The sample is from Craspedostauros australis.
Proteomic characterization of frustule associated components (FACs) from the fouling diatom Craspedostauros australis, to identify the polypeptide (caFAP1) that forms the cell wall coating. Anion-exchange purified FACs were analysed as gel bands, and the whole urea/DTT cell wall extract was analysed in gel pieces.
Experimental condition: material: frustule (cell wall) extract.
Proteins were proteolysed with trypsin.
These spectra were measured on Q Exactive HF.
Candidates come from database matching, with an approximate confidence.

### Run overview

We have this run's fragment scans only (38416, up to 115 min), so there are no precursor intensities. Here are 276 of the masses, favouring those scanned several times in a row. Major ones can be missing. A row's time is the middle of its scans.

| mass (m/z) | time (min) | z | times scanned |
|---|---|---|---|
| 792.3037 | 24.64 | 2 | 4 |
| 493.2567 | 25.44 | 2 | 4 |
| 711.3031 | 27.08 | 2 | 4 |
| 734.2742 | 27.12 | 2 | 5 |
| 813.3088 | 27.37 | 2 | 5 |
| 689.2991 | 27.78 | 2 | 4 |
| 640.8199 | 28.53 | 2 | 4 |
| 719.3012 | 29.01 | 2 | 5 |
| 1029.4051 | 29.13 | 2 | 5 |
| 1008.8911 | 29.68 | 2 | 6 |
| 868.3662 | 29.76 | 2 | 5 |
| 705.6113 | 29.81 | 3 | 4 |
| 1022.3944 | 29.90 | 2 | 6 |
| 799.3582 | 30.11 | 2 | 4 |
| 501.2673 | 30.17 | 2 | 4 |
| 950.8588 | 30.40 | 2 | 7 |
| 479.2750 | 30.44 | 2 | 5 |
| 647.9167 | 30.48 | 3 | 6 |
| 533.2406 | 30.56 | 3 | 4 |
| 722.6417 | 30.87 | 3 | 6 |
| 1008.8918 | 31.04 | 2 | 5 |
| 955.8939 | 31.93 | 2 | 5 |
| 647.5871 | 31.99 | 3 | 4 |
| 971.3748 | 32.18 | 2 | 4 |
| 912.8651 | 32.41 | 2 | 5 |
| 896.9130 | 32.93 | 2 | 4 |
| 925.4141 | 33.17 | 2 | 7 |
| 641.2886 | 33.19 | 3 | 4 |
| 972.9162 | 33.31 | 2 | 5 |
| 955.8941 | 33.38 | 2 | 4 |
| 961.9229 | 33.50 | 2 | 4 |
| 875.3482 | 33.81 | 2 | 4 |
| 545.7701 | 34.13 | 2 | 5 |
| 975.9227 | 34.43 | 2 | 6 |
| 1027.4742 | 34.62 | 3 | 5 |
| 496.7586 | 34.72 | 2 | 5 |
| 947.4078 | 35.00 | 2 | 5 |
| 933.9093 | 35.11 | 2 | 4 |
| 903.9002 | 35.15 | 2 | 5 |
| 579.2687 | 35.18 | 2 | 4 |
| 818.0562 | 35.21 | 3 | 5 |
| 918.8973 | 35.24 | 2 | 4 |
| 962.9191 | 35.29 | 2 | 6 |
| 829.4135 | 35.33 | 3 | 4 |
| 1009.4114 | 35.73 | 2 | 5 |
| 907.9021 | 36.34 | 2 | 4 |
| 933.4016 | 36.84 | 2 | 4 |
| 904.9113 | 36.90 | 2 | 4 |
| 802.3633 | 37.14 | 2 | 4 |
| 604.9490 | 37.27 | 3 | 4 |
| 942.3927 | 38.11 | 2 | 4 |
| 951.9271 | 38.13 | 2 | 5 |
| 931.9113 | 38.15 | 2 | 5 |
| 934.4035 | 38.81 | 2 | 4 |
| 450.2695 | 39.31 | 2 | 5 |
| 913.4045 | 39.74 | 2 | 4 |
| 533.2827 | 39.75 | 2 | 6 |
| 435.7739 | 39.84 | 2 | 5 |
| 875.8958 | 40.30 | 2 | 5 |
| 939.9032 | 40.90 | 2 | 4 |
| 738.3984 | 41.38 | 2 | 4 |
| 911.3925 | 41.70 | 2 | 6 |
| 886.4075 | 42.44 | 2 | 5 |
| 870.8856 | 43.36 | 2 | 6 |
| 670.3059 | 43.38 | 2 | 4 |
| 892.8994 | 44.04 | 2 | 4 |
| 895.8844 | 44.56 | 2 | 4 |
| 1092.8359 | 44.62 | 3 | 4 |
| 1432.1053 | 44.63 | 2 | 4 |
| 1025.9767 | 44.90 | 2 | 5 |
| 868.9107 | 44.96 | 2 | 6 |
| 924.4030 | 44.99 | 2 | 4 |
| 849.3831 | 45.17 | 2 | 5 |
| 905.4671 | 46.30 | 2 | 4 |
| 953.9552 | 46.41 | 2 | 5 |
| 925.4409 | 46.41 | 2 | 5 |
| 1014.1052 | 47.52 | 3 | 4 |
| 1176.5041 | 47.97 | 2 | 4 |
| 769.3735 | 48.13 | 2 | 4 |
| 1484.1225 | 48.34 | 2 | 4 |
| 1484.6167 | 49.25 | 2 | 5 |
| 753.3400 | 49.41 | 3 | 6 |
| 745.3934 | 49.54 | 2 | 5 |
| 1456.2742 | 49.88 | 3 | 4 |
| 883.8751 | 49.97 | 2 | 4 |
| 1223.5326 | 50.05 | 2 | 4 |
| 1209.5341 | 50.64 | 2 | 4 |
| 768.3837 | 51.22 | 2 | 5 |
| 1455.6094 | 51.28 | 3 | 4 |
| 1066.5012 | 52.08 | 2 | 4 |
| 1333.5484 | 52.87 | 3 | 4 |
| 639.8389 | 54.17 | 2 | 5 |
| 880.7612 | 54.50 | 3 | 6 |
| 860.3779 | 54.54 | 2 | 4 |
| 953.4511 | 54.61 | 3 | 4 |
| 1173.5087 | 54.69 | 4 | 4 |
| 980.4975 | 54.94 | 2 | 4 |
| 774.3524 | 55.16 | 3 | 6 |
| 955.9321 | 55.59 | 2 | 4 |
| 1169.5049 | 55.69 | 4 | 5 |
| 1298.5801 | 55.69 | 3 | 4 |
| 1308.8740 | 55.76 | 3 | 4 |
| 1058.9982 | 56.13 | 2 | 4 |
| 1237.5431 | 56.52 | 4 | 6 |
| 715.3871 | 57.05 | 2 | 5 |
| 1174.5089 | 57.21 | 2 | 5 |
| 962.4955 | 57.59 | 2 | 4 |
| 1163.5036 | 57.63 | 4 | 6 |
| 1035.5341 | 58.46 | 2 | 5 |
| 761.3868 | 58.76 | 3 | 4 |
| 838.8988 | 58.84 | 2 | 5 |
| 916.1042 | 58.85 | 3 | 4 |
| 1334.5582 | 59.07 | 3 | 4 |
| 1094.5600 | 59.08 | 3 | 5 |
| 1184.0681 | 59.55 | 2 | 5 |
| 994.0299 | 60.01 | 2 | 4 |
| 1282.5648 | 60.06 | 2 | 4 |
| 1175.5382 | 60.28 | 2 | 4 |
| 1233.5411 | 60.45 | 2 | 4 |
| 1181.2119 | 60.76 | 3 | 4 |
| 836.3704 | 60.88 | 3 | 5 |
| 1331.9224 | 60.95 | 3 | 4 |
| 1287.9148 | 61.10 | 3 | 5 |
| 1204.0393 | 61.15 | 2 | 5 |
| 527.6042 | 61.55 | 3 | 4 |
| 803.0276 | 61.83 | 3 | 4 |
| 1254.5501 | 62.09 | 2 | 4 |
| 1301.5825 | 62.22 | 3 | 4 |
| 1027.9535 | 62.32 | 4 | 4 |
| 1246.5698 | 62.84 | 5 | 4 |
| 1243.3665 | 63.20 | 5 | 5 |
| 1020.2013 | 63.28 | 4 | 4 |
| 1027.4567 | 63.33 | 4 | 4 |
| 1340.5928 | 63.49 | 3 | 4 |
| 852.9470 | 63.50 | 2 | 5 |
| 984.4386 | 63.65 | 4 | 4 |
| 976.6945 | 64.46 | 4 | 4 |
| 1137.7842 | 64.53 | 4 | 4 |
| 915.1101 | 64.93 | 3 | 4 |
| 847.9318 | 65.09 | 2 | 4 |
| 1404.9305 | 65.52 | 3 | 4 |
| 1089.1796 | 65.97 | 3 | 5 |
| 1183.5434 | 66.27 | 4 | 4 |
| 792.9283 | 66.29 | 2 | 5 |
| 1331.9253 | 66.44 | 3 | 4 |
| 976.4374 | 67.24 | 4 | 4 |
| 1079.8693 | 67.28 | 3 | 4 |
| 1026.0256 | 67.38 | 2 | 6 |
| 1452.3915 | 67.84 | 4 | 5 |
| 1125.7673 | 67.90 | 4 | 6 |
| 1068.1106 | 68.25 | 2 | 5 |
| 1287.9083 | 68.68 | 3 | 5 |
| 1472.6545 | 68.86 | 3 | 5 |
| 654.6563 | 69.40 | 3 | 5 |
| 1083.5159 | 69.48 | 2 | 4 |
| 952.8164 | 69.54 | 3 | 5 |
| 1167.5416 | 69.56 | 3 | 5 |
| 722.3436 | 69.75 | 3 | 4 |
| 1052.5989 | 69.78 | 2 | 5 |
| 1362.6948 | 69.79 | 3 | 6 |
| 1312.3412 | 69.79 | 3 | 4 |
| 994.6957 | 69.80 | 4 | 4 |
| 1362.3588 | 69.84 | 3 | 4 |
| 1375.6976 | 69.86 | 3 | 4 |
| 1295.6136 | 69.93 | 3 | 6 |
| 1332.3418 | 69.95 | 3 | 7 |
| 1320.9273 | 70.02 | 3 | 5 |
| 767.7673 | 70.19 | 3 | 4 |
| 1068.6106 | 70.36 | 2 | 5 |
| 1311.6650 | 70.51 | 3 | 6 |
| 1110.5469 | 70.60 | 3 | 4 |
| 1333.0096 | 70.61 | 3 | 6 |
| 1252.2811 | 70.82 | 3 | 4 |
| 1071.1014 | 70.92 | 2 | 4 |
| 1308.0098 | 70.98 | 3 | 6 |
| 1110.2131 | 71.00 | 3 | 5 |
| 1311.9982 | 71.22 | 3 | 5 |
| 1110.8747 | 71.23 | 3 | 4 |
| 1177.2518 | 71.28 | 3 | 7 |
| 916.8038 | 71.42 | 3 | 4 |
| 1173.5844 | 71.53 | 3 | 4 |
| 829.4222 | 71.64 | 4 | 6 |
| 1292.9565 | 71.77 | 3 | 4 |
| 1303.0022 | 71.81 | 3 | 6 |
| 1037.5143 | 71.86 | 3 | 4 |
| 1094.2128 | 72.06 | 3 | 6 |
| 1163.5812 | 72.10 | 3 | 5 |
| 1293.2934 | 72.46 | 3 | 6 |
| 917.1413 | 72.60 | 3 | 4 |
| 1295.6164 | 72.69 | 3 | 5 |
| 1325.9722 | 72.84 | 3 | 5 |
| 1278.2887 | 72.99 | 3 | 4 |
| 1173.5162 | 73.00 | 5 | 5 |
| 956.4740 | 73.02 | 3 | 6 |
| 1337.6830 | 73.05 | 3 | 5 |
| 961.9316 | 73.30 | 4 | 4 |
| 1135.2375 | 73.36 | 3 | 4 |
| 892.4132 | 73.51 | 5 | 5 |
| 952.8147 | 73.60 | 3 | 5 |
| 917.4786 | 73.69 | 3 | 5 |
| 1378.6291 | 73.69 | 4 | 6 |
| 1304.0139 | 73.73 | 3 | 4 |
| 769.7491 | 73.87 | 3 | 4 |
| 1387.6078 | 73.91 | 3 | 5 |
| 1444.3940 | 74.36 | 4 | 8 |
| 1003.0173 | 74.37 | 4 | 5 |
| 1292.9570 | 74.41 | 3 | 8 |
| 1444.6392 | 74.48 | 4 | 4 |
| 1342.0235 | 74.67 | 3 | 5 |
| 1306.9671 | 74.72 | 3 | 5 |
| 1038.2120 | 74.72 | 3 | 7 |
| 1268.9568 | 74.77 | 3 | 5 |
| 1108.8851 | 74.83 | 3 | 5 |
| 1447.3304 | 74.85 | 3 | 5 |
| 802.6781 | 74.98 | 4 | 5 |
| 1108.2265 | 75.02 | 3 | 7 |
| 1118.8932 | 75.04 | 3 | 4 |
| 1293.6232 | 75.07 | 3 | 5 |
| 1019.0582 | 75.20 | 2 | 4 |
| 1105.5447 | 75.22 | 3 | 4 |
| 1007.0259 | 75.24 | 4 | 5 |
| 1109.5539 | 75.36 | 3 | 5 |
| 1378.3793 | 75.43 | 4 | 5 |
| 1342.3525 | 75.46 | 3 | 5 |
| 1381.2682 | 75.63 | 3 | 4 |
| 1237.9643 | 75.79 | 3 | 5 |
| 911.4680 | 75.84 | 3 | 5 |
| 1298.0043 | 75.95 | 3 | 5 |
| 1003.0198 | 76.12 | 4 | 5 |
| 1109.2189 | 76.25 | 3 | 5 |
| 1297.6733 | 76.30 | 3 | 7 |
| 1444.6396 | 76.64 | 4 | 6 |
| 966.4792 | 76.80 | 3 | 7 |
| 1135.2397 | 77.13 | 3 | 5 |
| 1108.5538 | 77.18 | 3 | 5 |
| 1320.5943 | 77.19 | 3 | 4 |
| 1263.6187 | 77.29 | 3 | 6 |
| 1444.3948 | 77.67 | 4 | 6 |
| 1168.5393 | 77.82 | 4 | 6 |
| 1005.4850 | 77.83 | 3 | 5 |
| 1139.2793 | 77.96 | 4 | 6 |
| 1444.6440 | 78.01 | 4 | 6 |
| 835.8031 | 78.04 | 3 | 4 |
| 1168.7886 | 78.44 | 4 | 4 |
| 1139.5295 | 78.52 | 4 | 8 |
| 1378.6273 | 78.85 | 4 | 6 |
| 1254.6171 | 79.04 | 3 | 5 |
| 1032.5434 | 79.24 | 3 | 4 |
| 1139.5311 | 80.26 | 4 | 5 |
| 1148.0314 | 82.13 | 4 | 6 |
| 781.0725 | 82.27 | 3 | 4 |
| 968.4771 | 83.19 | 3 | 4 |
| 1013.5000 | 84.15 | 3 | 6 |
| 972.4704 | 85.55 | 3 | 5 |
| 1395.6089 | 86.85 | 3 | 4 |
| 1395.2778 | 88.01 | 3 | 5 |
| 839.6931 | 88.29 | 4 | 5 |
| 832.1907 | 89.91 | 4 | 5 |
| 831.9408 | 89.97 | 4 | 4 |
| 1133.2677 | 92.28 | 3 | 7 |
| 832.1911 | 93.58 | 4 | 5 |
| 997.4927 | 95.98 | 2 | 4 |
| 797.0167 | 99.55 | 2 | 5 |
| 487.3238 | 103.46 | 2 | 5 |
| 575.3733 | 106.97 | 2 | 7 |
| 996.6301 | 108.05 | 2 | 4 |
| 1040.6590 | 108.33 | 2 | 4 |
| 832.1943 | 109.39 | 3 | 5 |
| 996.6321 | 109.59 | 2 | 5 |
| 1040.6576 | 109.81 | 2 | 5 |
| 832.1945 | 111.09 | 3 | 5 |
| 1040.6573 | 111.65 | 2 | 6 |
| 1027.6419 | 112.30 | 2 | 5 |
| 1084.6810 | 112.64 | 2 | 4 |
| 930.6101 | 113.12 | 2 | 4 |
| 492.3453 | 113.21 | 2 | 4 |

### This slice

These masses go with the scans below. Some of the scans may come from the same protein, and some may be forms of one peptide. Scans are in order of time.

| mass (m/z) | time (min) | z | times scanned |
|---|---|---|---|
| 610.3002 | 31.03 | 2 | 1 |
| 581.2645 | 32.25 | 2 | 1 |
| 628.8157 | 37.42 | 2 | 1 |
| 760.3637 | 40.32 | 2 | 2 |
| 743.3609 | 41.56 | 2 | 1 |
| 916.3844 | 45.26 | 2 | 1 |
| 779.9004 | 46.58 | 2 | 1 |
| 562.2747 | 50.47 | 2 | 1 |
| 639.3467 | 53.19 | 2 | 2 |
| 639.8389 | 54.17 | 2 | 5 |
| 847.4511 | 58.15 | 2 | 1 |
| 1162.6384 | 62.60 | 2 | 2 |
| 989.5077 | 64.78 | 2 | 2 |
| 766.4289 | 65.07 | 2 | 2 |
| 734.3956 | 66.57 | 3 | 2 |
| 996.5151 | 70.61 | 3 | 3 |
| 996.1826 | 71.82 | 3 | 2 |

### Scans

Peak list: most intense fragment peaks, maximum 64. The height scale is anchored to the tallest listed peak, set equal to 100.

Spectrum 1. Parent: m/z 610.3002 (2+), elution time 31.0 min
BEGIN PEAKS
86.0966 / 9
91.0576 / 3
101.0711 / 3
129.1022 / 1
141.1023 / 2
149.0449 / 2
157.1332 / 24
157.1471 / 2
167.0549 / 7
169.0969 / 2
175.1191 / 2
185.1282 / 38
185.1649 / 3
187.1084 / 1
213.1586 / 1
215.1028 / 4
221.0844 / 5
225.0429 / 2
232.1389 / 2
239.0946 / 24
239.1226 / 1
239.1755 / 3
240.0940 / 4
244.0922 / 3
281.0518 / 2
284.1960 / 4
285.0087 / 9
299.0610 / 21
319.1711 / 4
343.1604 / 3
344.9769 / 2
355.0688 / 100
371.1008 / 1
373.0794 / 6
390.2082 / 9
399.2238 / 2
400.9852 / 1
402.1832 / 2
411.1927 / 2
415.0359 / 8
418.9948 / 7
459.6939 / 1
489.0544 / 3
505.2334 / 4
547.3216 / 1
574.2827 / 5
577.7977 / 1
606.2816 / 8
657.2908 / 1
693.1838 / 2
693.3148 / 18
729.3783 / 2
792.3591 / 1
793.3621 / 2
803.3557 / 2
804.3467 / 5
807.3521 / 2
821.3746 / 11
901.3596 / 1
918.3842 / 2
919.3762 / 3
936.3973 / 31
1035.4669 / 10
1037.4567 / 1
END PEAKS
Interpretation: ALVDQSTDASGR - high
Source protein: CobN/magnesium chelatase domain-containing protein (CAUS1442_LOCUS5066, A0A7R9WSH3)
Marked peaks: immonium L/I 86.0966 | immonium Q 101.0711 | a2 157.1332 | y1 175.1191 | b2 185.1282 | internal LV-CO 185.1649 | internal VD-CO 187.1084 | internal LV 213.1586 | internal VD 215.1028 | y2 232.1389 | internal DQ 244.0922 | b3 284.1960 | y3 319.1711 | internal VDQ 343.1604 | y4 390.2082 | b4 399.2238 | y8-H2O^2 402.1832 | y8^2 411.1927 | y9-H2O^2 459.6939 | y5 505.2334 | y6 606.2816 | y7 693.3148 | y8-H2O 803.3557 | y8-NH3 804.3467 | y8 821.3746 | y9-H2O 918.3842 | y9-NH3 919.3762 | y9 936.3973 | y10 1035.4669

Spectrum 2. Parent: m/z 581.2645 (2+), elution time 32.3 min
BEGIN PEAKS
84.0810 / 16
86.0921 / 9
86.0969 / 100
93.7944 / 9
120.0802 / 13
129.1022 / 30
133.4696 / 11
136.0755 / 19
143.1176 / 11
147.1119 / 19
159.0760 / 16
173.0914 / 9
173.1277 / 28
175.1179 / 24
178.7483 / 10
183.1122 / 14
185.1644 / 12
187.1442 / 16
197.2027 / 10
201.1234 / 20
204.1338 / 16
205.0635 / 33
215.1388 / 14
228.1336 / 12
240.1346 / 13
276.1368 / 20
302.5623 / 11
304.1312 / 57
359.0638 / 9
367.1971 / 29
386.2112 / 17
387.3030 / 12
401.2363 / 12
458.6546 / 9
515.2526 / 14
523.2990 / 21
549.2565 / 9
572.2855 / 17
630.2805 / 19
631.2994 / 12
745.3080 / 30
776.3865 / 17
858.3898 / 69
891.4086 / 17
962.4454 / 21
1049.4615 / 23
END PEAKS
Interpretation: M(ox)GVIDDEPNR - high
Source protein: Uncharacterized protein (CAUS1442_LOCUS14689, A0A7R9ZSN8)
Marked peaks: immonium L/I 86.0969 | y1 175.1179 | b2 205.0635 | b3-CH4SO 240.1346 | a3 276.1368 | b3 304.1312 | y3 386.2112 | y4 515.2526 | y5 630.2805 | y6 745.3080 | y7 858.3898

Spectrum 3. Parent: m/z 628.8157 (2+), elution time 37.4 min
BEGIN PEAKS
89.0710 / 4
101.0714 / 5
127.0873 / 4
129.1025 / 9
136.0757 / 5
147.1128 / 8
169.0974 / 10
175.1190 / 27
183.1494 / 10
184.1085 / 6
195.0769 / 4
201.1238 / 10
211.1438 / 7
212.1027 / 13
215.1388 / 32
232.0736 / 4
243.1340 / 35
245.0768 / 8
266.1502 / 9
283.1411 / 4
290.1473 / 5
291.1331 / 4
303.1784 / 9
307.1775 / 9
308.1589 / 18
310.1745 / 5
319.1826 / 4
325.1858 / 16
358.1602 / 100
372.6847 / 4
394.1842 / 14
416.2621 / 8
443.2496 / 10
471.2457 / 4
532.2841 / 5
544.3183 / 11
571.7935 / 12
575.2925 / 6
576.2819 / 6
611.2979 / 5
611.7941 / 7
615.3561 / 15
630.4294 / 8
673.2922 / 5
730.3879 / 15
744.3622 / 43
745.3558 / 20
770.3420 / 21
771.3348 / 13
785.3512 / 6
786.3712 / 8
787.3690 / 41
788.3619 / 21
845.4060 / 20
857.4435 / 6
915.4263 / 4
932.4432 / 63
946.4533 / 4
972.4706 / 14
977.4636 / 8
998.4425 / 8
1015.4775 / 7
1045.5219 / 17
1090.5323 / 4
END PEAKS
Interpretation: NPLSDDAQLQR - high
Source protein: Uncharacterized protein (CAUS1442_LOCUS12765, A0A7S0F4T3)
Marked peaks: immonium Q 101.0714 | y1 175.1190 | a2 184.1085 | b2-NH3 195.0769 | b2 212.1027 | y2 303.1784 | b3-H2O 307.1775 | b3-NH3 308.1589 | b3 325.1858 | y3 416.2621 | y4 544.3183 | y10^2 571.7935 | y5 615.3561 | y6 730.3879 | y7 845.4060 | y8-NH3 915.4263 | y8 932.4432 | y9 1045.5219

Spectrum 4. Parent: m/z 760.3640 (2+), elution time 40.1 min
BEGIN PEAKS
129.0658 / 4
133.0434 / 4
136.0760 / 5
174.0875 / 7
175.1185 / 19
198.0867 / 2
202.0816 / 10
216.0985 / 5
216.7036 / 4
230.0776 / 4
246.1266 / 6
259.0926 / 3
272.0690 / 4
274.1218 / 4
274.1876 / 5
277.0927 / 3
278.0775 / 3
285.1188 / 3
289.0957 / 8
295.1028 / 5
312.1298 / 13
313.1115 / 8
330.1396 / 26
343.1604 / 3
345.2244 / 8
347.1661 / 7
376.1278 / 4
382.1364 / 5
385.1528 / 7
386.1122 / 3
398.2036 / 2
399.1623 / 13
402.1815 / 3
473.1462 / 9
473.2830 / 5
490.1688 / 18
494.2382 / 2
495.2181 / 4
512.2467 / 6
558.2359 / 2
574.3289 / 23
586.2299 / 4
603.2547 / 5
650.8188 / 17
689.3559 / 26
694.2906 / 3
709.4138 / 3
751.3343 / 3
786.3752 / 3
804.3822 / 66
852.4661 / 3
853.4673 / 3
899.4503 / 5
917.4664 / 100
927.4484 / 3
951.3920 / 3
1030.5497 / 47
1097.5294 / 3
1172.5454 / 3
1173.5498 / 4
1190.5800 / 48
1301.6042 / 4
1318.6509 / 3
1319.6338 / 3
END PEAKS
Interpretation: NSQC(cam)IIDDTQAVR - high
Source protein: DUF7467 domain-containing protein (CAUS1442_LOCUS3012, A0A7R9WPN3)
Marked peaks: immonium C(cam) 133.0434 | a2 174.0875 | y1 175.1185 | internal SQ-H2O 198.0867 | b2 202.0816 | internal SQ 216.0985 | internal C(cam)I-CO 246.1266 | internal C(cam)I 274.1218 | y2 274.1876 | internal QC(cam) 289.0957 | b3-H2O 312.1298 | b3-NH3 313.1115 | b3 330.1396 | y3 345.2244 | internal SQC(cam) 376.1278 | internal QC(cam)I 402.1815 | b4-NH3 473.1462 | y4 473.2830 | b4 490.1688 | y5 574.3289 | b5-NH3 586.2299 | b5 603.2547 | y11-H2O^2 650.8188 | y6 689.3559 | y7-H2O 786.3752 | y7 804.3822 | y8-H2O 899.4503 | y8 917.4664 | y9 1030.5497 | y10-NH3 1173.5498 | y10 1190.5800 | y11-NH3 1301.6042

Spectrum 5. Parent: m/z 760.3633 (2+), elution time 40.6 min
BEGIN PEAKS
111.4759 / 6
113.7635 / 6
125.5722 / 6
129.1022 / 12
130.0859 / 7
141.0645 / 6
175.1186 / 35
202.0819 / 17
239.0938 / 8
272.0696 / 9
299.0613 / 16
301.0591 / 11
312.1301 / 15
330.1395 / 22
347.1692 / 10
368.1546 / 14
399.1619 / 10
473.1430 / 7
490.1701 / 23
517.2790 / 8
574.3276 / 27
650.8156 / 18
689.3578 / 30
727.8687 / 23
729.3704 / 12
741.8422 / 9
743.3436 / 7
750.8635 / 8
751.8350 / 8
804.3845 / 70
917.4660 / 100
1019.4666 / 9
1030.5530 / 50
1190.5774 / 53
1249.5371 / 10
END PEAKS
Same precursor as scan 4. Shared peaks include scan 4's b4, y1, y5, y6, y7, y8, y9 and y10.
Interpretation: NSQC(cam)IIDDTQAVR - high
Source protein: DUF7467 domain-containing protein (CAUS1442_LOCUS3012, A0A7R9WPN3)
Marked peaks: y1 175.1186 | b2 202.0819 | b3-H2O 312.1301 | b3 330.1395 | b4-NH3 473.1430 | b4 490.1701 | y5 574.3276 | y11-H2O^2 650.8156 | y6 689.3578 | y7 804.3845 | y8 917.4660 | y9 1030.5530 | y10 1190.5774

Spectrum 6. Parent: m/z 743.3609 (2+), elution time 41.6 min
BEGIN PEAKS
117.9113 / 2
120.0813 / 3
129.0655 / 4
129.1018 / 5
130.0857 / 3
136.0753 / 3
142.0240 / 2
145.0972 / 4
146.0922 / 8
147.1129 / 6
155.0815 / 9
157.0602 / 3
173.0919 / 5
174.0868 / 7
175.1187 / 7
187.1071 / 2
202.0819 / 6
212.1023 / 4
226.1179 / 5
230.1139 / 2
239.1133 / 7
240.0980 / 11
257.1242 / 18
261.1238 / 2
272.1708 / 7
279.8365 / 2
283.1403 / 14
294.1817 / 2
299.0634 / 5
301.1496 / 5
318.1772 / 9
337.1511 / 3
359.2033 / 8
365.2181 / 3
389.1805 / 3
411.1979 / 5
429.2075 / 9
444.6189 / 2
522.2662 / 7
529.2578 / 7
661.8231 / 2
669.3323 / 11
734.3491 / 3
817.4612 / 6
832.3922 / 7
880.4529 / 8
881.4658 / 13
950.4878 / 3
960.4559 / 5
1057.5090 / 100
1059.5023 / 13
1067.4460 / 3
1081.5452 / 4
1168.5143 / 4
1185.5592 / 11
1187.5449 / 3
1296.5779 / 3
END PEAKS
Interpretation: ATQQPQYFYSPR - high
Source protein: Dynein heavy chain, cytoplasmic (CAUS1442_LOCUS12681, A0A7R9ZQK6)
Marked peaks: immonium F 120.0813 | immonium Y 136.0753 | a2 145.0972 | b2-H2O 155.0815 | b2 173.0919 | y1 175.1187 | internal TQ-H2O 212.1023 | internal QP 226.1179 | internal TQ 230.1139 | internal QQ 257.1242 | y2 272.1708 | b3-H2O 283.1403 | b3 301.1496 | y3 359.2033 | internal PQY 389.1805 | b4-H2O 411.1979 | b4 429.2075 | y4 522.2662 | y8^2 529.2578 | y5 669.3323 | precursor-H2O^2 734.3491 | y6 832.3922 | y7 960.4559 | y8 1057.5090 | y9 1185.5592

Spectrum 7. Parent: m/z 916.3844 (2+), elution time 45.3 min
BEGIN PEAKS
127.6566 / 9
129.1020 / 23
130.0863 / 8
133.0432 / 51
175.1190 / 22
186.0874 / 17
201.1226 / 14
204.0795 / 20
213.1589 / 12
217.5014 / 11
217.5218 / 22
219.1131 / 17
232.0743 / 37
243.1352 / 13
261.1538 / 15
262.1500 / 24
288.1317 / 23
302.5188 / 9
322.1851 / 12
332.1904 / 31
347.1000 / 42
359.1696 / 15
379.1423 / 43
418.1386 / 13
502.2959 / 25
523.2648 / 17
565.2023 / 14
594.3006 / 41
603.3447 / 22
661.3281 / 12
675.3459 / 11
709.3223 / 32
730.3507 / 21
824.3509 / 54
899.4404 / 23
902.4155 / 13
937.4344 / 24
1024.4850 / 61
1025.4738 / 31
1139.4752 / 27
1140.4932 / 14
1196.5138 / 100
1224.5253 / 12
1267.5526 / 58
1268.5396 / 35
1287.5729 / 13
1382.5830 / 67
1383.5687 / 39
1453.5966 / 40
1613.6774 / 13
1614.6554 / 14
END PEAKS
Interpretation: FAC(cam)ADAGDSLDDANFSR - high
Source protein: Leucine--tRNA ligase (CAUS1442_LOCUS10605, A0A7R9WXM1)
Marked peaks: immonium C(cam) 133.0432 | y1 175.1190 | internal AN 186.0874 | internal SL 201.1226 | internal AC(cam)-CO 204.0795 | b2 219.1131 | internal AC(cam) 232.0743 | y2 262.1500 | internal C(cam)AD 347.1000 | b3 379.1423 | internal AC(cam)AD 418.1386 | y4 523.2648 | b5 565.2023 | y5 594.3006 | y6 709.3223 | y7 824.3509 | y8 937.4344 | y9 1024.4850 | y10 1139.4752 | y11 1196.5138 | y12 1267.5526 | y13 1382.5830 | y14 1453.5966 | y15 1613.6774

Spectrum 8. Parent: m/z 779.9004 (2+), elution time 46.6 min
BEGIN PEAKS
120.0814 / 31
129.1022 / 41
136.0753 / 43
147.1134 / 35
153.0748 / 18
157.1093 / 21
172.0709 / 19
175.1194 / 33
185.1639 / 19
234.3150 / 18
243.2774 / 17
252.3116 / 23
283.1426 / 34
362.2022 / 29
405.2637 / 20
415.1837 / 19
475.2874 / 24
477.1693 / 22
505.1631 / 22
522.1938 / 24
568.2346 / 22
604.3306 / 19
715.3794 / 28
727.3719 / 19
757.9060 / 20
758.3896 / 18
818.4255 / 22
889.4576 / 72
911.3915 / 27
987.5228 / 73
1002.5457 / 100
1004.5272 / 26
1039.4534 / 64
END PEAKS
Interpretation: GNNNGVLADVELNTK isolated at M+1 - fairly high
Source protein: CobN/magnesium chelatase domain-containing protein (CAUS1442_LOCUS5066, A0A7R9WSH3)
Marked peaks: y1-H2O 129.1022 | y1 147.1134 | b2 172.0709 | y3 362.2022 | internal ADVE 415.1837 | y4 475.2874 | y5 604.3306 | y7 818.4255 | y8 889.4576 | y9 1002.5457

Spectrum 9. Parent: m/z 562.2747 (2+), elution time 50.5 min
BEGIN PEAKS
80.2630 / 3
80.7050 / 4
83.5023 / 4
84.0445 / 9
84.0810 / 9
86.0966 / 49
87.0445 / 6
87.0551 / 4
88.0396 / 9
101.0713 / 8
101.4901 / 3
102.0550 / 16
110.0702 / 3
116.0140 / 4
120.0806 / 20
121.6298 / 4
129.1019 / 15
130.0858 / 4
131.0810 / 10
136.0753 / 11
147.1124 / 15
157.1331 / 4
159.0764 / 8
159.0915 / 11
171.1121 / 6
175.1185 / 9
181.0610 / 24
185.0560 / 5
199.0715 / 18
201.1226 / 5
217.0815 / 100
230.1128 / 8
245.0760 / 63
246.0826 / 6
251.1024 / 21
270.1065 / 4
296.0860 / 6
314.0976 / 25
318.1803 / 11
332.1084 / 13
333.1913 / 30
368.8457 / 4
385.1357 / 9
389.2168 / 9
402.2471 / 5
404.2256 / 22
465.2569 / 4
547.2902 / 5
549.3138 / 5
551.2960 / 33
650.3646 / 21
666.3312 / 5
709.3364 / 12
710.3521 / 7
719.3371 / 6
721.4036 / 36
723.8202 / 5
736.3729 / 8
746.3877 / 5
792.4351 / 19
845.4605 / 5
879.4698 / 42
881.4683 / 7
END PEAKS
Interpretation: DESAAVFAWK - high
Source protein: Adenosylhomocysteinase (CAUS1442_LOCUS9554, A0A6T6GTJ7)
Marked peaks: immonium E-H2O 84.0445 | immonium K-NH3 84.0810 | a1 88.0396 | immonium E 102.0550 | immonium F 120.0806 | y1-H2O 129.1019 | y1-NH3 130.0858 | internal SA-CO 131.0810 | y1 147.1124 | internal SA 159.0764 | immonium W 159.0915 | internal AV 171.1121 | a2 217.0815 | internal SAA 230.1128 | b2 245.0760 | b3-H2O 314.0976 | internal AVF 318.1803 | b3 332.1084 | y2 333.1913 | b4-H2O 385.1357 | internal AAVF 389.2168 | y3 404.2256 | y4 551.2960 | y5 650.3646 | y6 721.4036 | y7 792.4351 | y8 879.4698

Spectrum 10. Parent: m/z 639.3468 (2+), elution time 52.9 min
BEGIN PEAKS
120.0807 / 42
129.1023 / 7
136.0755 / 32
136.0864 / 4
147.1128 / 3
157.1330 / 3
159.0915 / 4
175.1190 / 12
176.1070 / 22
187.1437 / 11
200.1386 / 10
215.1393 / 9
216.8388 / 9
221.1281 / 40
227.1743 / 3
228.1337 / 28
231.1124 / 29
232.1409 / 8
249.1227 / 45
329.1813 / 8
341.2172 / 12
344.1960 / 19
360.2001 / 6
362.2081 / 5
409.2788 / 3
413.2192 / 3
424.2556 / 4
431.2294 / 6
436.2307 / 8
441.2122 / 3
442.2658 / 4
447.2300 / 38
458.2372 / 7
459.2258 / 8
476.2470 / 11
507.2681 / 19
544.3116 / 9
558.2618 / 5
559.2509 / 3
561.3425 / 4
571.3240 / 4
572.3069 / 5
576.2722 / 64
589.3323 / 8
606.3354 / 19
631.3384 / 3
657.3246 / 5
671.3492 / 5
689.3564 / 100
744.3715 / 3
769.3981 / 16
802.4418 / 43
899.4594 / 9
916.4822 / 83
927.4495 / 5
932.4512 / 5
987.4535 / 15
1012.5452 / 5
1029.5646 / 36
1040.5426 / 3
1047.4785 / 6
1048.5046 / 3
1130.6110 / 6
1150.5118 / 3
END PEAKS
Interpretation: FTINLLESQGR - high
Source protein: DUF7467 domain-containing protein (CAUS1442_LOCUS3012, A0A7R9WPN3)
Marked peaks: immonium F 120.0807 | y1 175.1190 | internal TI-CO 187.1437 | internal IN-CO 200.1386 | internal TI 215.1393 | a2 221.1281 | internal LL 227.1743 | internal IN 228.1337 | b2-H2O 231.1124 | y2 232.1409 | b2 249.1227 | internal TIN 329.1813 | internal INL 341.2172 | b3-H2O 344.1960 | y3 360.2001 | b3 362.2081 | internal TINL 442.2658 | y4 447.2300 | b4-H2O 458.2372 | b4-NH3 459.2258 | b4 476.2470 | y5-H2O 558.2618 | y5-NH3 559.2509 | a5 561.3425 | b5-H2O 571.3240 | b5-NH3 572.3069 | y5 576.2722 | b5 589.3323 | y6-H2O 671.3492 | y6 689.3564 | y7 802.4418 | y8-NH3 899.4594 | y8 916.4822 | y9-NH3 1012.5452 | y9 1029.5646 | y10 1130.6110

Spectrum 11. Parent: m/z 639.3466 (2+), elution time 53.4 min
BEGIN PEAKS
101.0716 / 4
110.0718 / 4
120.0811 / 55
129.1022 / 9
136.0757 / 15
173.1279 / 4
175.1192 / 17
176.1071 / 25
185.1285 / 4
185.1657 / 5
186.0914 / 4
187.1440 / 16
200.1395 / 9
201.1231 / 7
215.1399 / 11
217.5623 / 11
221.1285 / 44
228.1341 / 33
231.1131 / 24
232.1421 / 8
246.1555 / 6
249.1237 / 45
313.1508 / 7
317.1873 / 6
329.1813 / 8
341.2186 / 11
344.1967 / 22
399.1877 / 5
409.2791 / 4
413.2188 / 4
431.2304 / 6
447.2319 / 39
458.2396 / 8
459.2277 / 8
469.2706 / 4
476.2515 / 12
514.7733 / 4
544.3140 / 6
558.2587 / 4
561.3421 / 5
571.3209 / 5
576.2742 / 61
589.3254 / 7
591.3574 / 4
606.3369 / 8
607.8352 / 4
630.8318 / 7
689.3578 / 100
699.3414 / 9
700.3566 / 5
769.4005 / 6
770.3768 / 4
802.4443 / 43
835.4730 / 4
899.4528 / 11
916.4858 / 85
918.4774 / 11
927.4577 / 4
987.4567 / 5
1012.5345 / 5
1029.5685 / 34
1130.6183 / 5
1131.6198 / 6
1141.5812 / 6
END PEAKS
Same precursor as scan 10. Shared peaks include scan 10's y2, y4, y5, y6, y7, y8, y9 and y10.
Interpretation: FTINLLESQGR - high
Source protein: DUF7467 domain-containing protein (CAUS1442_LOCUS3012, A0A7R9WPN3)
Marked peaks: immonium Q 101.0716 | immonium F 120.0811 | y1 175.1192 | internal TI-CO 187.1440 | internal IN-CO 200.1395 | internal TI 215.1399 | a2 221.1285 | internal IN 228.1341 | b2-H2O 231.1131 | y2 232.1421 | b2 249.1237 | internal TIN 329.1813 | internal INL 341.2186 | b3-H2O 344.1967 | y4 447.2319 | b4-H2O 458.2396 | b4-NH3 459.2277 | b4 476.2515 | y5-H2O 558.2587 | b5-H2O 571.3209 | y5 576.2742 | precursor-NH3^2 630.8318 | y6 689.3578 | y7 802.4443 | y8-NH3 899.4528 | y8 916.4858 | y9-NH3 1012.5345 | y9 1029.5685 | y10 1130.6183 | y10 M+1 1131.6198

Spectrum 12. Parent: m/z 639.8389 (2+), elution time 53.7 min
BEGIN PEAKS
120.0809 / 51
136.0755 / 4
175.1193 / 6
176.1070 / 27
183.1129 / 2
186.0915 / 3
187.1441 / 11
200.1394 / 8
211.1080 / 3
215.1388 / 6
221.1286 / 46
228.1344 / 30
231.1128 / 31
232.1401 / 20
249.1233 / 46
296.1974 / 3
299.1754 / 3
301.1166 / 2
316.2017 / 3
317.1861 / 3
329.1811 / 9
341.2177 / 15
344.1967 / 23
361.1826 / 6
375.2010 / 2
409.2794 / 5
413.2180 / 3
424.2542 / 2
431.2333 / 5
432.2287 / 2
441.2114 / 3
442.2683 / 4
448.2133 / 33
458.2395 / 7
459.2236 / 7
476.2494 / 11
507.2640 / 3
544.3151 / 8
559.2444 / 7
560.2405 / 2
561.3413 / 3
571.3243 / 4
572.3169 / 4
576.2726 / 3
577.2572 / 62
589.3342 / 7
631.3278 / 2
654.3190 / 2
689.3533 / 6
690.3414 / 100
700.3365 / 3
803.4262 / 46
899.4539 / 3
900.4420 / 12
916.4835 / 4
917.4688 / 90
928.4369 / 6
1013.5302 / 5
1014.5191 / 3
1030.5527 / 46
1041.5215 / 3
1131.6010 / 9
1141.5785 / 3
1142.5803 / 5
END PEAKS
Relative to scan 10, the neutral mass is about 0.98 Da heavier. Shared peaks include that scan's b2, b4, b5, y1 and y2. Shifted by that mass: that scan's y3 to 361.1826, y4 to 448.2133, y5 to 577.2572, y6 to 690.3414, y7 to 803.4262.
Interpretation: FTINLLESQ(deam)GR - high
Source protein: DUF7467 domain-containing protein (CAUS1442_LOCUS3012, A0A7R9WPN3)
Marked peaks: immonium F 120.0809 | y1 175.1193 | internal TI-CO 187.1441 | internal IN-CO 200.1394 | internal TI 215.1388 | a2 221.1286 | internal IN 228.1344 | b2-H2O 231.1128 | y2 232.1401 | b2 249.1233 | internal TIN 329.1811 | internal INL 341.2177 | b3-H2O 344.1967 | y3 361.1826 | internal TINL 442.2683 | y4 448.2133 | b4-H2O 458.2395 | b4-NH3 459.2236 | b4 476.2494 | y9-NH3^2 507.2640 | y5-H2O 559.2444 | a5 561.3413 | b5-H2O 571.3243 | y5 577.2572 | b5 589.3342 | precursor-NH3^2 631.3278 | y6 690.3414 | y7 803.4262 | y8-H2O 899.4539 | y8-NH3 900.4420 | y8 917.4688 | y9-NH3 1013.5302 | y9 1030.5527 | y10 1131.6010

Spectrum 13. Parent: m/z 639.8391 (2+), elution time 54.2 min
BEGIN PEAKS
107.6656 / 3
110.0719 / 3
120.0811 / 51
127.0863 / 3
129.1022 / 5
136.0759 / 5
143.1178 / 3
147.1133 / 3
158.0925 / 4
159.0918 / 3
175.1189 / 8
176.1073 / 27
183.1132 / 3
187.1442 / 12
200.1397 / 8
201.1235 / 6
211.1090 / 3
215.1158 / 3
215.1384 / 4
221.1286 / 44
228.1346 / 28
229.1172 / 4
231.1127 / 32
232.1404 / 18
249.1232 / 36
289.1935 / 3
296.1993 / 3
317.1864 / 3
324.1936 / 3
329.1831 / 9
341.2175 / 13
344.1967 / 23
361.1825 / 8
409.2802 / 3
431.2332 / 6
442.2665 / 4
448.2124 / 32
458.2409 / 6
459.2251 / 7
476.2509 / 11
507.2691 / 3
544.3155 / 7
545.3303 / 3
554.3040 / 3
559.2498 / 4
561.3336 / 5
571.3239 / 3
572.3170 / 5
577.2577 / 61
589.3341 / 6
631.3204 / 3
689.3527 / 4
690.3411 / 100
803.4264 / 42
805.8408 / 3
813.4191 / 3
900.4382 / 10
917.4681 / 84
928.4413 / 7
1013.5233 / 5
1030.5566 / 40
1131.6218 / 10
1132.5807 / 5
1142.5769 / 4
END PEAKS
The same precursor as scan 12. Shared peaks include scan 12's y2, y3, y4, y5, y6, y7, y8 and y9.
Interpretation: FTINLLESQ(deam)GR - high
Source protein: DUF7467 domain-containing protein (CAUS1442_LOCUS3012, A0A7R9WPN3)
Marked peaks: immonium F 120.0811 | y1-NH3 158.0925 | y1 175.1189 | internal TI-CO 187.1442 | internal IN-CO 200.1397 | y2-NH3 215.1158 | internal TI 215.1384 | a2 221.1286 | internal IN 228.1346 | b2-H2O 231.1127 | y2 232.1404 | b2 249.1232 | internal TIN 329.1831 | internal INL 341.2175 | b3-H2O 344.1967 | y3 361.1825 | internal TINL 442.2665 | y4 448.2124 | b4-H2O 458.2409 | b4-NH3 459.2251 | b4 476.2509 | y9-NH3^2 507.2691 | y5-H2O 559.2498 | b5-H2O 571.3239 | y5 577.2577 | b5 589.3341 | precursor-NH3^2 631.3204 | y6 690.3411 | y7 803.4264 | y8-NH3 900.4382 | y8 917.4681 | y9-NH3 1013.5233 | y9 1030.5566

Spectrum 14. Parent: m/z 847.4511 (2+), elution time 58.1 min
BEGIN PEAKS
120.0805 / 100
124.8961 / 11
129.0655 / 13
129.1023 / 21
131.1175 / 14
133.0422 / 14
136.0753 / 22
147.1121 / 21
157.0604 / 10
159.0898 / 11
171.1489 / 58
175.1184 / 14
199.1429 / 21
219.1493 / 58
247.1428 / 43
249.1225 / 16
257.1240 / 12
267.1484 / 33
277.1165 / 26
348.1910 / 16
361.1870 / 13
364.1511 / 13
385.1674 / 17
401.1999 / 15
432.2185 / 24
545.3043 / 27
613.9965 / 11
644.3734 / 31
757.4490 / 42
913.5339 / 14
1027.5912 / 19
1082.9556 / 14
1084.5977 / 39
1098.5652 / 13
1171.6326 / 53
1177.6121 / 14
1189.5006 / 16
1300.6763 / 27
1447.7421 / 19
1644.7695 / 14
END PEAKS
Interpretation: FVFESGNGVIVLAEGR - high
Source protein: Adenosylhomocysteinase (CAUS1442_LOCUS9554, A0A6T6GTJ7)
Marked peaks: immonium F 120.0805 | y1 175.1184 | a2 219.1493 | b2 247.1428 | internal FE-CO 249.1225 | internal FE 277.1165 | y3 361.1870 | internal FES 364.1511 | y4 432.2185 | y5 545.3043 | y6 644.3734 | y7 757.4490 | y9 913.5339 | y10 1027.5912 | y11 1084.5977 | y12 1171.6326 | y13 1300.6763 | y14 1447.7421

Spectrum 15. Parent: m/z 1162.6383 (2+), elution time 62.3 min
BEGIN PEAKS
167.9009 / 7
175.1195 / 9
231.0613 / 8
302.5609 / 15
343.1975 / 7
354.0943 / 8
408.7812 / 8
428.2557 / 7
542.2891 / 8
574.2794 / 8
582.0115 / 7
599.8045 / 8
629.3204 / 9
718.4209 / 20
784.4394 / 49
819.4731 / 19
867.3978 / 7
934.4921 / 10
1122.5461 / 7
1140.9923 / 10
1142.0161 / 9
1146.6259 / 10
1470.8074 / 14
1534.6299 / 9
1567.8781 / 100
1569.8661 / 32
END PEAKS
Interpretation: ALTAANSQPPVQLVDTPVSLFR - fairly high
Source protein: DUF7467 domain-containing protein (CAUS1442_LOCUS3012, A0A7R9WPN3)
Marked peaks: y1 175.1195 | b6 542.2891 | b7 629.3204 | y6 718.4209 | y14^2 784.4394 | y7 819.4731 | y8 934.4921 | y13 1470.8074 | y14 1567.8781

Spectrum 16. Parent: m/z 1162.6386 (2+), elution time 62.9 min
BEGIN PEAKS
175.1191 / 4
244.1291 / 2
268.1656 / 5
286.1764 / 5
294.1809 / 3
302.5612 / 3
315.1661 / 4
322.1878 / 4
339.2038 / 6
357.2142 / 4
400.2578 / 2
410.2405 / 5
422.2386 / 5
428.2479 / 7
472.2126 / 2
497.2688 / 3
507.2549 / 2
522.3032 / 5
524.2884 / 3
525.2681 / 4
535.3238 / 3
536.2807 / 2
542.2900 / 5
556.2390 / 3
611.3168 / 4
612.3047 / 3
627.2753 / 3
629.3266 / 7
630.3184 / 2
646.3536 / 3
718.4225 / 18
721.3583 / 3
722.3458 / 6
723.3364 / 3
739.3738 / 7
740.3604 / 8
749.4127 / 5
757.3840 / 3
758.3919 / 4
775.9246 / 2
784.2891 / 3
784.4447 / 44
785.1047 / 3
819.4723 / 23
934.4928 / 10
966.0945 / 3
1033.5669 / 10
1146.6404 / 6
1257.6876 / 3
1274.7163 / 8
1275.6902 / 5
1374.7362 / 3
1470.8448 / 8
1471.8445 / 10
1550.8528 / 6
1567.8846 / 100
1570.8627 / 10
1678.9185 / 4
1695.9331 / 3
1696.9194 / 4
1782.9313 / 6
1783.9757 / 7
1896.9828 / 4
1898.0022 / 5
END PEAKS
Same precursor as scan 15. Recurring here: that scan's b6, b7, y1, y6, y7, y8, y14 and y14^2.
Interpretation: ALTAANSQPPVQLVDTPVSLFR - high
Source protein: DUF7467 domain-containing protein (CAUS1442_LOCUS3012, A0A7R9WPN3)
Marked peaks: y1 175.1191 | internal TAA 244.1291 | b3-H2O 268.1656 | b3 286.1764 | internal PPV 294.1809 | y2 322.1878 | b4-H2O 339.2038 | b4 357.2142 | a5 400.2578 | b5-H2O 410.2405 | internal QPPV 422.2386 | b5 428.2479 | y4 522.3032 | b6-H2O 524.2884 | b6-NH3 525.2681 | internal PPVQL 535.3238 | b6 542.2900 | b7-H2O 611.3168 | b7-NH3 612.3047 | b7 629.3266 | y6 718.4225 | b8-H2O 739.3738 | b8-NH3 740.3604 | b8 757.3840 | y14-NH3^2 775.9246 | y14^2 784.4447 | y7 819.4723 | y8 934.4928 | y9 1033.5669 | y10 1146.6404 | y11-NH3 1257.6876 | y11 1274.7163 | y13 1470.8448 | y13 M+1 1471.8445 | y14-NH3 1550.8528 | y14 1567.8846 | y15-NH3 1678.9185 | y15 1695.9331

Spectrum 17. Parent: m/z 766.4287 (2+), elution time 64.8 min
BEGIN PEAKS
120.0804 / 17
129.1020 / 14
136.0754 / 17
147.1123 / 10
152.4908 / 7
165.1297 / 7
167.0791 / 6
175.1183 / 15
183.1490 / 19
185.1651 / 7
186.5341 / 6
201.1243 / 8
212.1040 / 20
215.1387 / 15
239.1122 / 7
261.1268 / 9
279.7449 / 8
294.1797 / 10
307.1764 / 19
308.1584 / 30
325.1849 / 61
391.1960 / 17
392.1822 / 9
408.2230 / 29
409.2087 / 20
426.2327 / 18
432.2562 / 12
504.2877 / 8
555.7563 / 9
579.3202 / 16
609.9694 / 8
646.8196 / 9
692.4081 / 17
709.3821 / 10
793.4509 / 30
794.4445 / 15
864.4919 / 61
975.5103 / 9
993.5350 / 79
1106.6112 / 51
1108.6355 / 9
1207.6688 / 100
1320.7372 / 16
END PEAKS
Interpretation: NPITLEATLFSGLR - high
Source protein: DUF7467 domain-containing protein (CAUS1442_LOCUS3012, A0A7R9WPN3)
Marked peaks: immonium F 120.0804 | y1 175.1183 | b2 212.1040 | internal IT 215.1387 | b3-H2O 307.1764 | b3-NH3 308.1584 | b3 325.1849 | b4-H2O 408.2230 | b4-NH3 409.2087 | b4 426.2327 | y4 432.2562 | y5 579.3202 | y6 692.4081 | y7 793.4509 | y8 864.4919 | y9-H2O 975.5103 | y9 993.5350 | y10 1106.6112 | y11 1207.6688 | y12 1320.7372

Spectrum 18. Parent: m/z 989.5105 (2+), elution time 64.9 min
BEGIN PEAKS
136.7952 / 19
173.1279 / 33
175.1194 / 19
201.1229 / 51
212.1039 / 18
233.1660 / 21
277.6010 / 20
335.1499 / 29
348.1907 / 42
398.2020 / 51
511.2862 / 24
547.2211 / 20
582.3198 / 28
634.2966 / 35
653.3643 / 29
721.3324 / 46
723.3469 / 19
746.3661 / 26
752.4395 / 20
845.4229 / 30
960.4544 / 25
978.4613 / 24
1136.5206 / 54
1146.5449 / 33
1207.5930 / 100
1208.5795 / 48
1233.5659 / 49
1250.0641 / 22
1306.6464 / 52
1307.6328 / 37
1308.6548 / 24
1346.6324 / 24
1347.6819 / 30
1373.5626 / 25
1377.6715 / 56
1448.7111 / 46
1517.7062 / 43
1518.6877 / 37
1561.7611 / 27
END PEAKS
Interpretation: SVSAALAAVANSTISGLEC(cam)R isolated at M+1 - fairly high
Source protein: DUF7467 domain-containing protein (CAUS1442_LOCUS3012, A0A7R9WPN3)
Marked peaks: internal IS-CO 173.1279 | y1 175.1194 | internal IS 201.1229 | y2 335.1499 | b5-H2O 398.2020 | b6-H2O 511.2862 | b7-H2O 582.3198 | y5 634.2966 | b8-H2O 653.3643 | y6 721.3324 | b9-H2O 752.4395 | y10 1136.5206 | y11 1207.5930 | y12 1306.6464 | y13 1377.6715 | y14 1448.7111

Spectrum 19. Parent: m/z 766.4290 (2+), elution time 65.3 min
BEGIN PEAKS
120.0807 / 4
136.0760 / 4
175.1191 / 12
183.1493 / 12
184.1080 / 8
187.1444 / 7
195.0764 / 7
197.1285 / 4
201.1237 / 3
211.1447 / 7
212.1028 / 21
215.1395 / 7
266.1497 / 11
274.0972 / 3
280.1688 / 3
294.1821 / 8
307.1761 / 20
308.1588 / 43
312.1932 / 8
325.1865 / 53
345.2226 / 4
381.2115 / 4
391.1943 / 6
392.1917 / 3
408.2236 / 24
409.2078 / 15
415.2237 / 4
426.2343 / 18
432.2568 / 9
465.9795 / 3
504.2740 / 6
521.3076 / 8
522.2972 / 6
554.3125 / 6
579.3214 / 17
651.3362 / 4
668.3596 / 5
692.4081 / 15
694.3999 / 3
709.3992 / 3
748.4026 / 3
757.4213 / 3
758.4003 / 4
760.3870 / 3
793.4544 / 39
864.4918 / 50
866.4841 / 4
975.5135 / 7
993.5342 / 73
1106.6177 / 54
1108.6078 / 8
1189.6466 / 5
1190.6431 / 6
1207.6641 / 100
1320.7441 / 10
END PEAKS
Same precursor as scan 17. Shared peaks include scan 17's y5, y6, y7, y8, y9, y10, y11 and y12.
Interpretation: NPITLEATLFSGLR - high
Source protein: DUF7467 domain-containing protein (CAUS1442_LOCUS3012, A0A7R9WPN3)
Marked peaks: immonium F 120.0807 | y1 175.1191 | internal PI-CO 183.1493 | a2 184.1080 | internal IT-CO 187.1444 | b2-NH3 195.0764 | internal IT-H2O 197.1285 | internal PI 211.1447 | b2 212.1028 | internal IT 215.1395 | internal PIT-H2O 294.1821 | b3-H2O 307.1761 | b3-NH3 308.1588 | internal PIT 312.1932 | b3 325.1865 | y3 345.2226 | b4-H2O 408.2236 | b4-NH3 409.2078 | b4 426.2343 | y4 432.2568 | b5-H2O 521.3076 | y5 579.3214 | b6-NH3 651.3362 | b6 668.3596 | y6 692.4081 | y13^2 709.3992 | precursor-H2O^2 757.4213 | y7 793.4544 | y8 864.4918 | y9 993.5342 | y10 1106.6177 | y11-H2O 1189.6466 | y11-NH3 1190.6431 | y11 1207.6641 | y12 1320.7441

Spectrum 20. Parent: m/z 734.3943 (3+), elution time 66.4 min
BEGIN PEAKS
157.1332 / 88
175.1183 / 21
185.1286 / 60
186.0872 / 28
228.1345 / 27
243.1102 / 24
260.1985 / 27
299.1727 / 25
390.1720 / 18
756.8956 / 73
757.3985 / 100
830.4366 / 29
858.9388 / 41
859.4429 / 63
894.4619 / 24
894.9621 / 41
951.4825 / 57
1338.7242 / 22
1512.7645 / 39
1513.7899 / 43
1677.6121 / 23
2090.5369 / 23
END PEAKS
Interpretation: AIINAGFPDIEEDRLEGVIK isolated at M+2 - fairly high
Source protein: CobN/magnesium chelatase domain-containing protein (CAUS1442_LOCUS5066, A0A7R9WSH3)
Marked peaks: a2 157.1332 | b2 185.1286 | internal NA 186.0872 | internal IN 228.1345 | internal NAG 243.1102 | y2 260.1985 | internal INA 299.1727 | y13^2 756.8956 | y13^2 M+1 757.3985 | y14^2 830.4366 | y15^2 858.9388 | y15^2 M+1 859.4429 | y16^2 894.4619 | y16^2 M+1 894.9621 | y17^2 951.4825 | y13 1512.7645

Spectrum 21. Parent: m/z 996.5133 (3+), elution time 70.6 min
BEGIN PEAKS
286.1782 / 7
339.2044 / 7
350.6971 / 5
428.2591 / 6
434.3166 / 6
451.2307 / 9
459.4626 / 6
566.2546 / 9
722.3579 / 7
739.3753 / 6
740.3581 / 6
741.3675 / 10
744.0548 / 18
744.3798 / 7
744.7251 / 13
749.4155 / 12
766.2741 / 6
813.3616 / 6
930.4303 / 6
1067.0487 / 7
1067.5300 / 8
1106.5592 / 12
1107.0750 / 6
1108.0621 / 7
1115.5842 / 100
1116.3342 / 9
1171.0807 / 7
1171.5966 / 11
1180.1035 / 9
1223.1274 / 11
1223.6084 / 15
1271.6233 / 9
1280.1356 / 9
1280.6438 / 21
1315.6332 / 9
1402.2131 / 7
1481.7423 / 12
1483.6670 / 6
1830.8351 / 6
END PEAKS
Interpretation: ALTAANSQ(deam)PPVQLVDTPVSLFRDDEFR - medium; or ALTAAN(deam)SQPPVQLVDTPVSLFRDDEFR - very low; or ALTAANSQPPVQLVDTPVSLFRDDEFR isolated at M+1 - very low
Source protein: DUF7467 domain-containing protein (CAUS1442_LOCUS3012, A0A7R9WPN3)
Marked peaks under the best match: b3 286.1782 | b4-H2O 339.2044 | y3 451.2307 | y4 566.2546 | b8-H2O 740.3581 | y12^2 741.3675 | y18^2 1067.0487 | y19-H2O^2 1106.5592 | y19-NH3^2 1107.0750 | y19^2 1115.5842 | y20-H2O^2 1171.0807 | y20-NH3^2 1171.5966 | y20^2 1180.1035 | y21^2 1223.6084 | y22-H2O^2 1271.6233 | y22^2 1280.6438 | y25^2 1402.2131 | y12 1481.7423

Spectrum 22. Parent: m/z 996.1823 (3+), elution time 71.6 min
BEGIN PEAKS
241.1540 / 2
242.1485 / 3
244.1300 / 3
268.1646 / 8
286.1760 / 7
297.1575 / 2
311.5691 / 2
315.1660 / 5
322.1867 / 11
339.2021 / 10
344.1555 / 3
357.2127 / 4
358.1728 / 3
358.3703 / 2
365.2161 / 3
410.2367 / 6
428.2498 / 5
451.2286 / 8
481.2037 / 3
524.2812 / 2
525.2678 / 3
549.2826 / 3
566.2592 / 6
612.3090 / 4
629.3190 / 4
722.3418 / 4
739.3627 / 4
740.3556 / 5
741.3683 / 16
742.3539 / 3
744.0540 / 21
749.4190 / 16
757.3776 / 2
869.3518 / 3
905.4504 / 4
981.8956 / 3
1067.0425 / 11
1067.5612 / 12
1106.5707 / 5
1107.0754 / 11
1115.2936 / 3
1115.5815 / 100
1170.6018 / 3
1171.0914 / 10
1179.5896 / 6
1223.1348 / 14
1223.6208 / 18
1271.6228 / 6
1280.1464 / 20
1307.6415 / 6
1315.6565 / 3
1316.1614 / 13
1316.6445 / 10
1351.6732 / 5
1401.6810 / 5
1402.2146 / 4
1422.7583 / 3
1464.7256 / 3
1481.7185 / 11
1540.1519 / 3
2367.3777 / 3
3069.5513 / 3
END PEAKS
Relative to scan 16, the neutral mass is about 662.26 Da heavier. The peaks in common include that scan's b3, b4, b5, b7, b8 and y2. Moved by the same mass, divided by the ion's charge: that scan's y7 to 1481.7185 (y12 here), y14^2 to 1115.5815 (y19^2 here).
Interpretation: ALTAANSQPPVQLVDTPVSLFRDDEFR - high
Source protein: DUF7467 domain-containing protein (CAUS1442_LOCUS3012, A0A7R9WPN3)
Marked peaks: internal QL 242.1485 | internal TAA 244.1300 | b3-H2O 268.1646 | b3 286.1760 | y2 322.1867 | b4-H2O 339.2021 | internal AANS 344.1555 | b4 357.2127 | internal TAAN 358.1728 | b5-H2O 410.2367 | b5 428.2498 | y3 451.2286 | b6-H2O 524.2812 | b6-NH3 525.2678 | y8^2 549.2826 | y4 566.2592 | b7-NH3 612.3090 | b7 629.3190 | b8-H2O 739.3627 | b8-NH3 740.3556 | y12^2 741.3683 | b8 757.3776 | y18^2 1067.0425 | y19-H2O^2 1106.5707 | y19-NH3^2 1107.0754 | y19^2 1115.5815 | y20-H2O^2 1170.6018 | y20-NH3^2 1171.0914 | y20^2 1179.5896 | y21^2 1223.1348 | y22-NH3^2 1271.6228 | y22^2 1280.1464 | y23^2 1315.6565 | y25^2 1401.6810 | y12-NH3 1464.7256 | y12 1481.7185

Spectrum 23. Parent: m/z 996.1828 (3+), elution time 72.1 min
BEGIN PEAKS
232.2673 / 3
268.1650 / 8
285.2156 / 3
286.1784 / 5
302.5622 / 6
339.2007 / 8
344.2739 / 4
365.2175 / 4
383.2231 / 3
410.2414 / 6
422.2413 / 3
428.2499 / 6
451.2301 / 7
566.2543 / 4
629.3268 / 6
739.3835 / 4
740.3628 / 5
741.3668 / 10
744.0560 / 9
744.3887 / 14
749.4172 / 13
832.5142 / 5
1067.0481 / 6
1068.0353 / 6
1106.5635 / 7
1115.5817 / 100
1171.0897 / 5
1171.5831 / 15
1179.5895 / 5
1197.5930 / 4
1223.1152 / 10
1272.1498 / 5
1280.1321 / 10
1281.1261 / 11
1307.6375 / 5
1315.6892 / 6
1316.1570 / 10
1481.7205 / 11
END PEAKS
The same precursor as scan 22. The peaks in common include scan 22's y4, y12, y12^2, y18^2, y19^2, y20^2, y21^2 and y22^2.
Interpretation: ALTAANSQPPVQLVDTPVSLFRDDEFR - fairly high
Source protein: DUF7467 domain-containing protein (CAUS1442_LOCUS3012, A0A7R9WPN3)
Marked peaks: b3-H2O 268.1650 | b3 286.1784 | b4-H2O 339.2007 | b5-H2O 410.2414 | internal QPPV 422.2413 | b5 428.2499 | y3 451.2301 | y4 566.2543 | b7 629.3268 | b8-H2O 739.3835 | b8-NH3 740.3628 | y12^2 741.3668 | y18^2 1067.0481 | y19-H2O^2 1106.5635 | y19^2 1115.5817 | y20-NH3^2 1171.0897 | y20^2 1179.5895 | y21^2 1223.1152 | y22^2 1280.1321 | y23^2 1315.6892 | y12 1481.7205

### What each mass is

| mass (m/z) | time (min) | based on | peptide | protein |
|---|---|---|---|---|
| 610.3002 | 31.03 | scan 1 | ALVDQSTDASGR | CobN/magnesium chelatase domain-containing protein (A0A7R9WSH3) |
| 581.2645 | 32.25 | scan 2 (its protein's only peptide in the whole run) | M(ox)GVIDDEPNR | Uncharacterized protein (A0A7R9ZSN8) (rests on one peptide) |
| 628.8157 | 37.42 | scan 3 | NPLSDDAQLQR | Uncharacterized protein (A0A7S0F4T3) |
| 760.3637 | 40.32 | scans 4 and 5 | NSQC(cam)IIDDTQAVR | DUF7467 domain-containing protein (A0A7R9WPN3) |
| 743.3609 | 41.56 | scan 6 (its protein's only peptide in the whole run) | ATQQPQYFYSPR | Dynein heavy chain, cytoplasmic (A0A7R9ZQK6) (rests on one peptide) |
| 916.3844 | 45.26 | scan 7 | FAC(cam)ADAGDSLDDANFSR | Leucine--tRNA ligase (A0A7R9WXM1) |
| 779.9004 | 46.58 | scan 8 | GNNNGVLADVELNTK isolated at M+1 | CobN/magnesium chelatase domain-containing protein (A0A7R9WSH3) |
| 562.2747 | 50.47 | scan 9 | DESAAVFAWK | Adenosylhomocysteinase (A0A6T6GTJ7) |
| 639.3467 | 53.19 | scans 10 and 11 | FTINLLESQGR | DUF7467 domain-containing protein (A0A7R9WPN3) |
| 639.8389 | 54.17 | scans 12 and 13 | FTINLLESQ(deam)GR | DUF7467 domain-containing protein (A0A7R9WPN3) |
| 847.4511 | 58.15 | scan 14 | FVFESGNGVIVLAEGR | Adenosylhomocysteinase (A0A6T6GTJ7) |
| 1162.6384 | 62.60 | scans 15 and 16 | ALTAANSQPPVQLVDTPVSLFR | DUF7467 domain-containing protein (A0A7R9WPN3) |
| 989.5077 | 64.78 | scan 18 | SVSAALAAVANSTISGLEC(cam)R isolated at M+1 | DUF7467 domain-containing protein (A0A7R9WPN3) |
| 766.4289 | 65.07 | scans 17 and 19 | NPITLEATLFSGLR | DUF7467 domain-containing protein (A0A7R9WPN3) |
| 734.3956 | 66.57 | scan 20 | AIINAGFPDIEEDRLEGVIK isolated at M+2 | CobN/magnesium chelatase domain-containing protein (A0A7R9WSH3) |
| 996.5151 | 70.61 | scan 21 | ALTAANSQ(deam)PPVQLVDTPVSLFRDDEFR (modification uncertain) | DUF7467 domain-containing protein (A0A7R9WPN3) |
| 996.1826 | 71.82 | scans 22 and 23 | ALTAANSQPPVQLVDTPVSLFRDDEFR | DUF7467 domain-containing protein (A0A7R9WPN3) |

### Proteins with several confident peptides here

- Scans 1, 8 and 20: 3 peptides of CobN/magnesium chelatase domain-containing protein (CAUS1442_LOCUS5066, A0A7R9WSH3). These scans cover residues 7-21, 32-43 and 71-90 of its 141 residues.
- Scans 4, 5, 10, 11, 12, 13, 15, 16, 17, 18, 19, 21, 22 and 23: 6 peptides of DUF7467 domain-containing protein (CAUS1442_LOCUS3012, A0A7R9WPN3). These scans cover residues 20-32, 163-203 and 208-238 of its 248 residues.
- Scans 9 and 14: 2 peptides of Adenosylhomocysteinase (CAUS1442_LOCUS9554, A0A6T6GTJ7). These scans cover residues 94-103 and 374-389 of its 481 residues.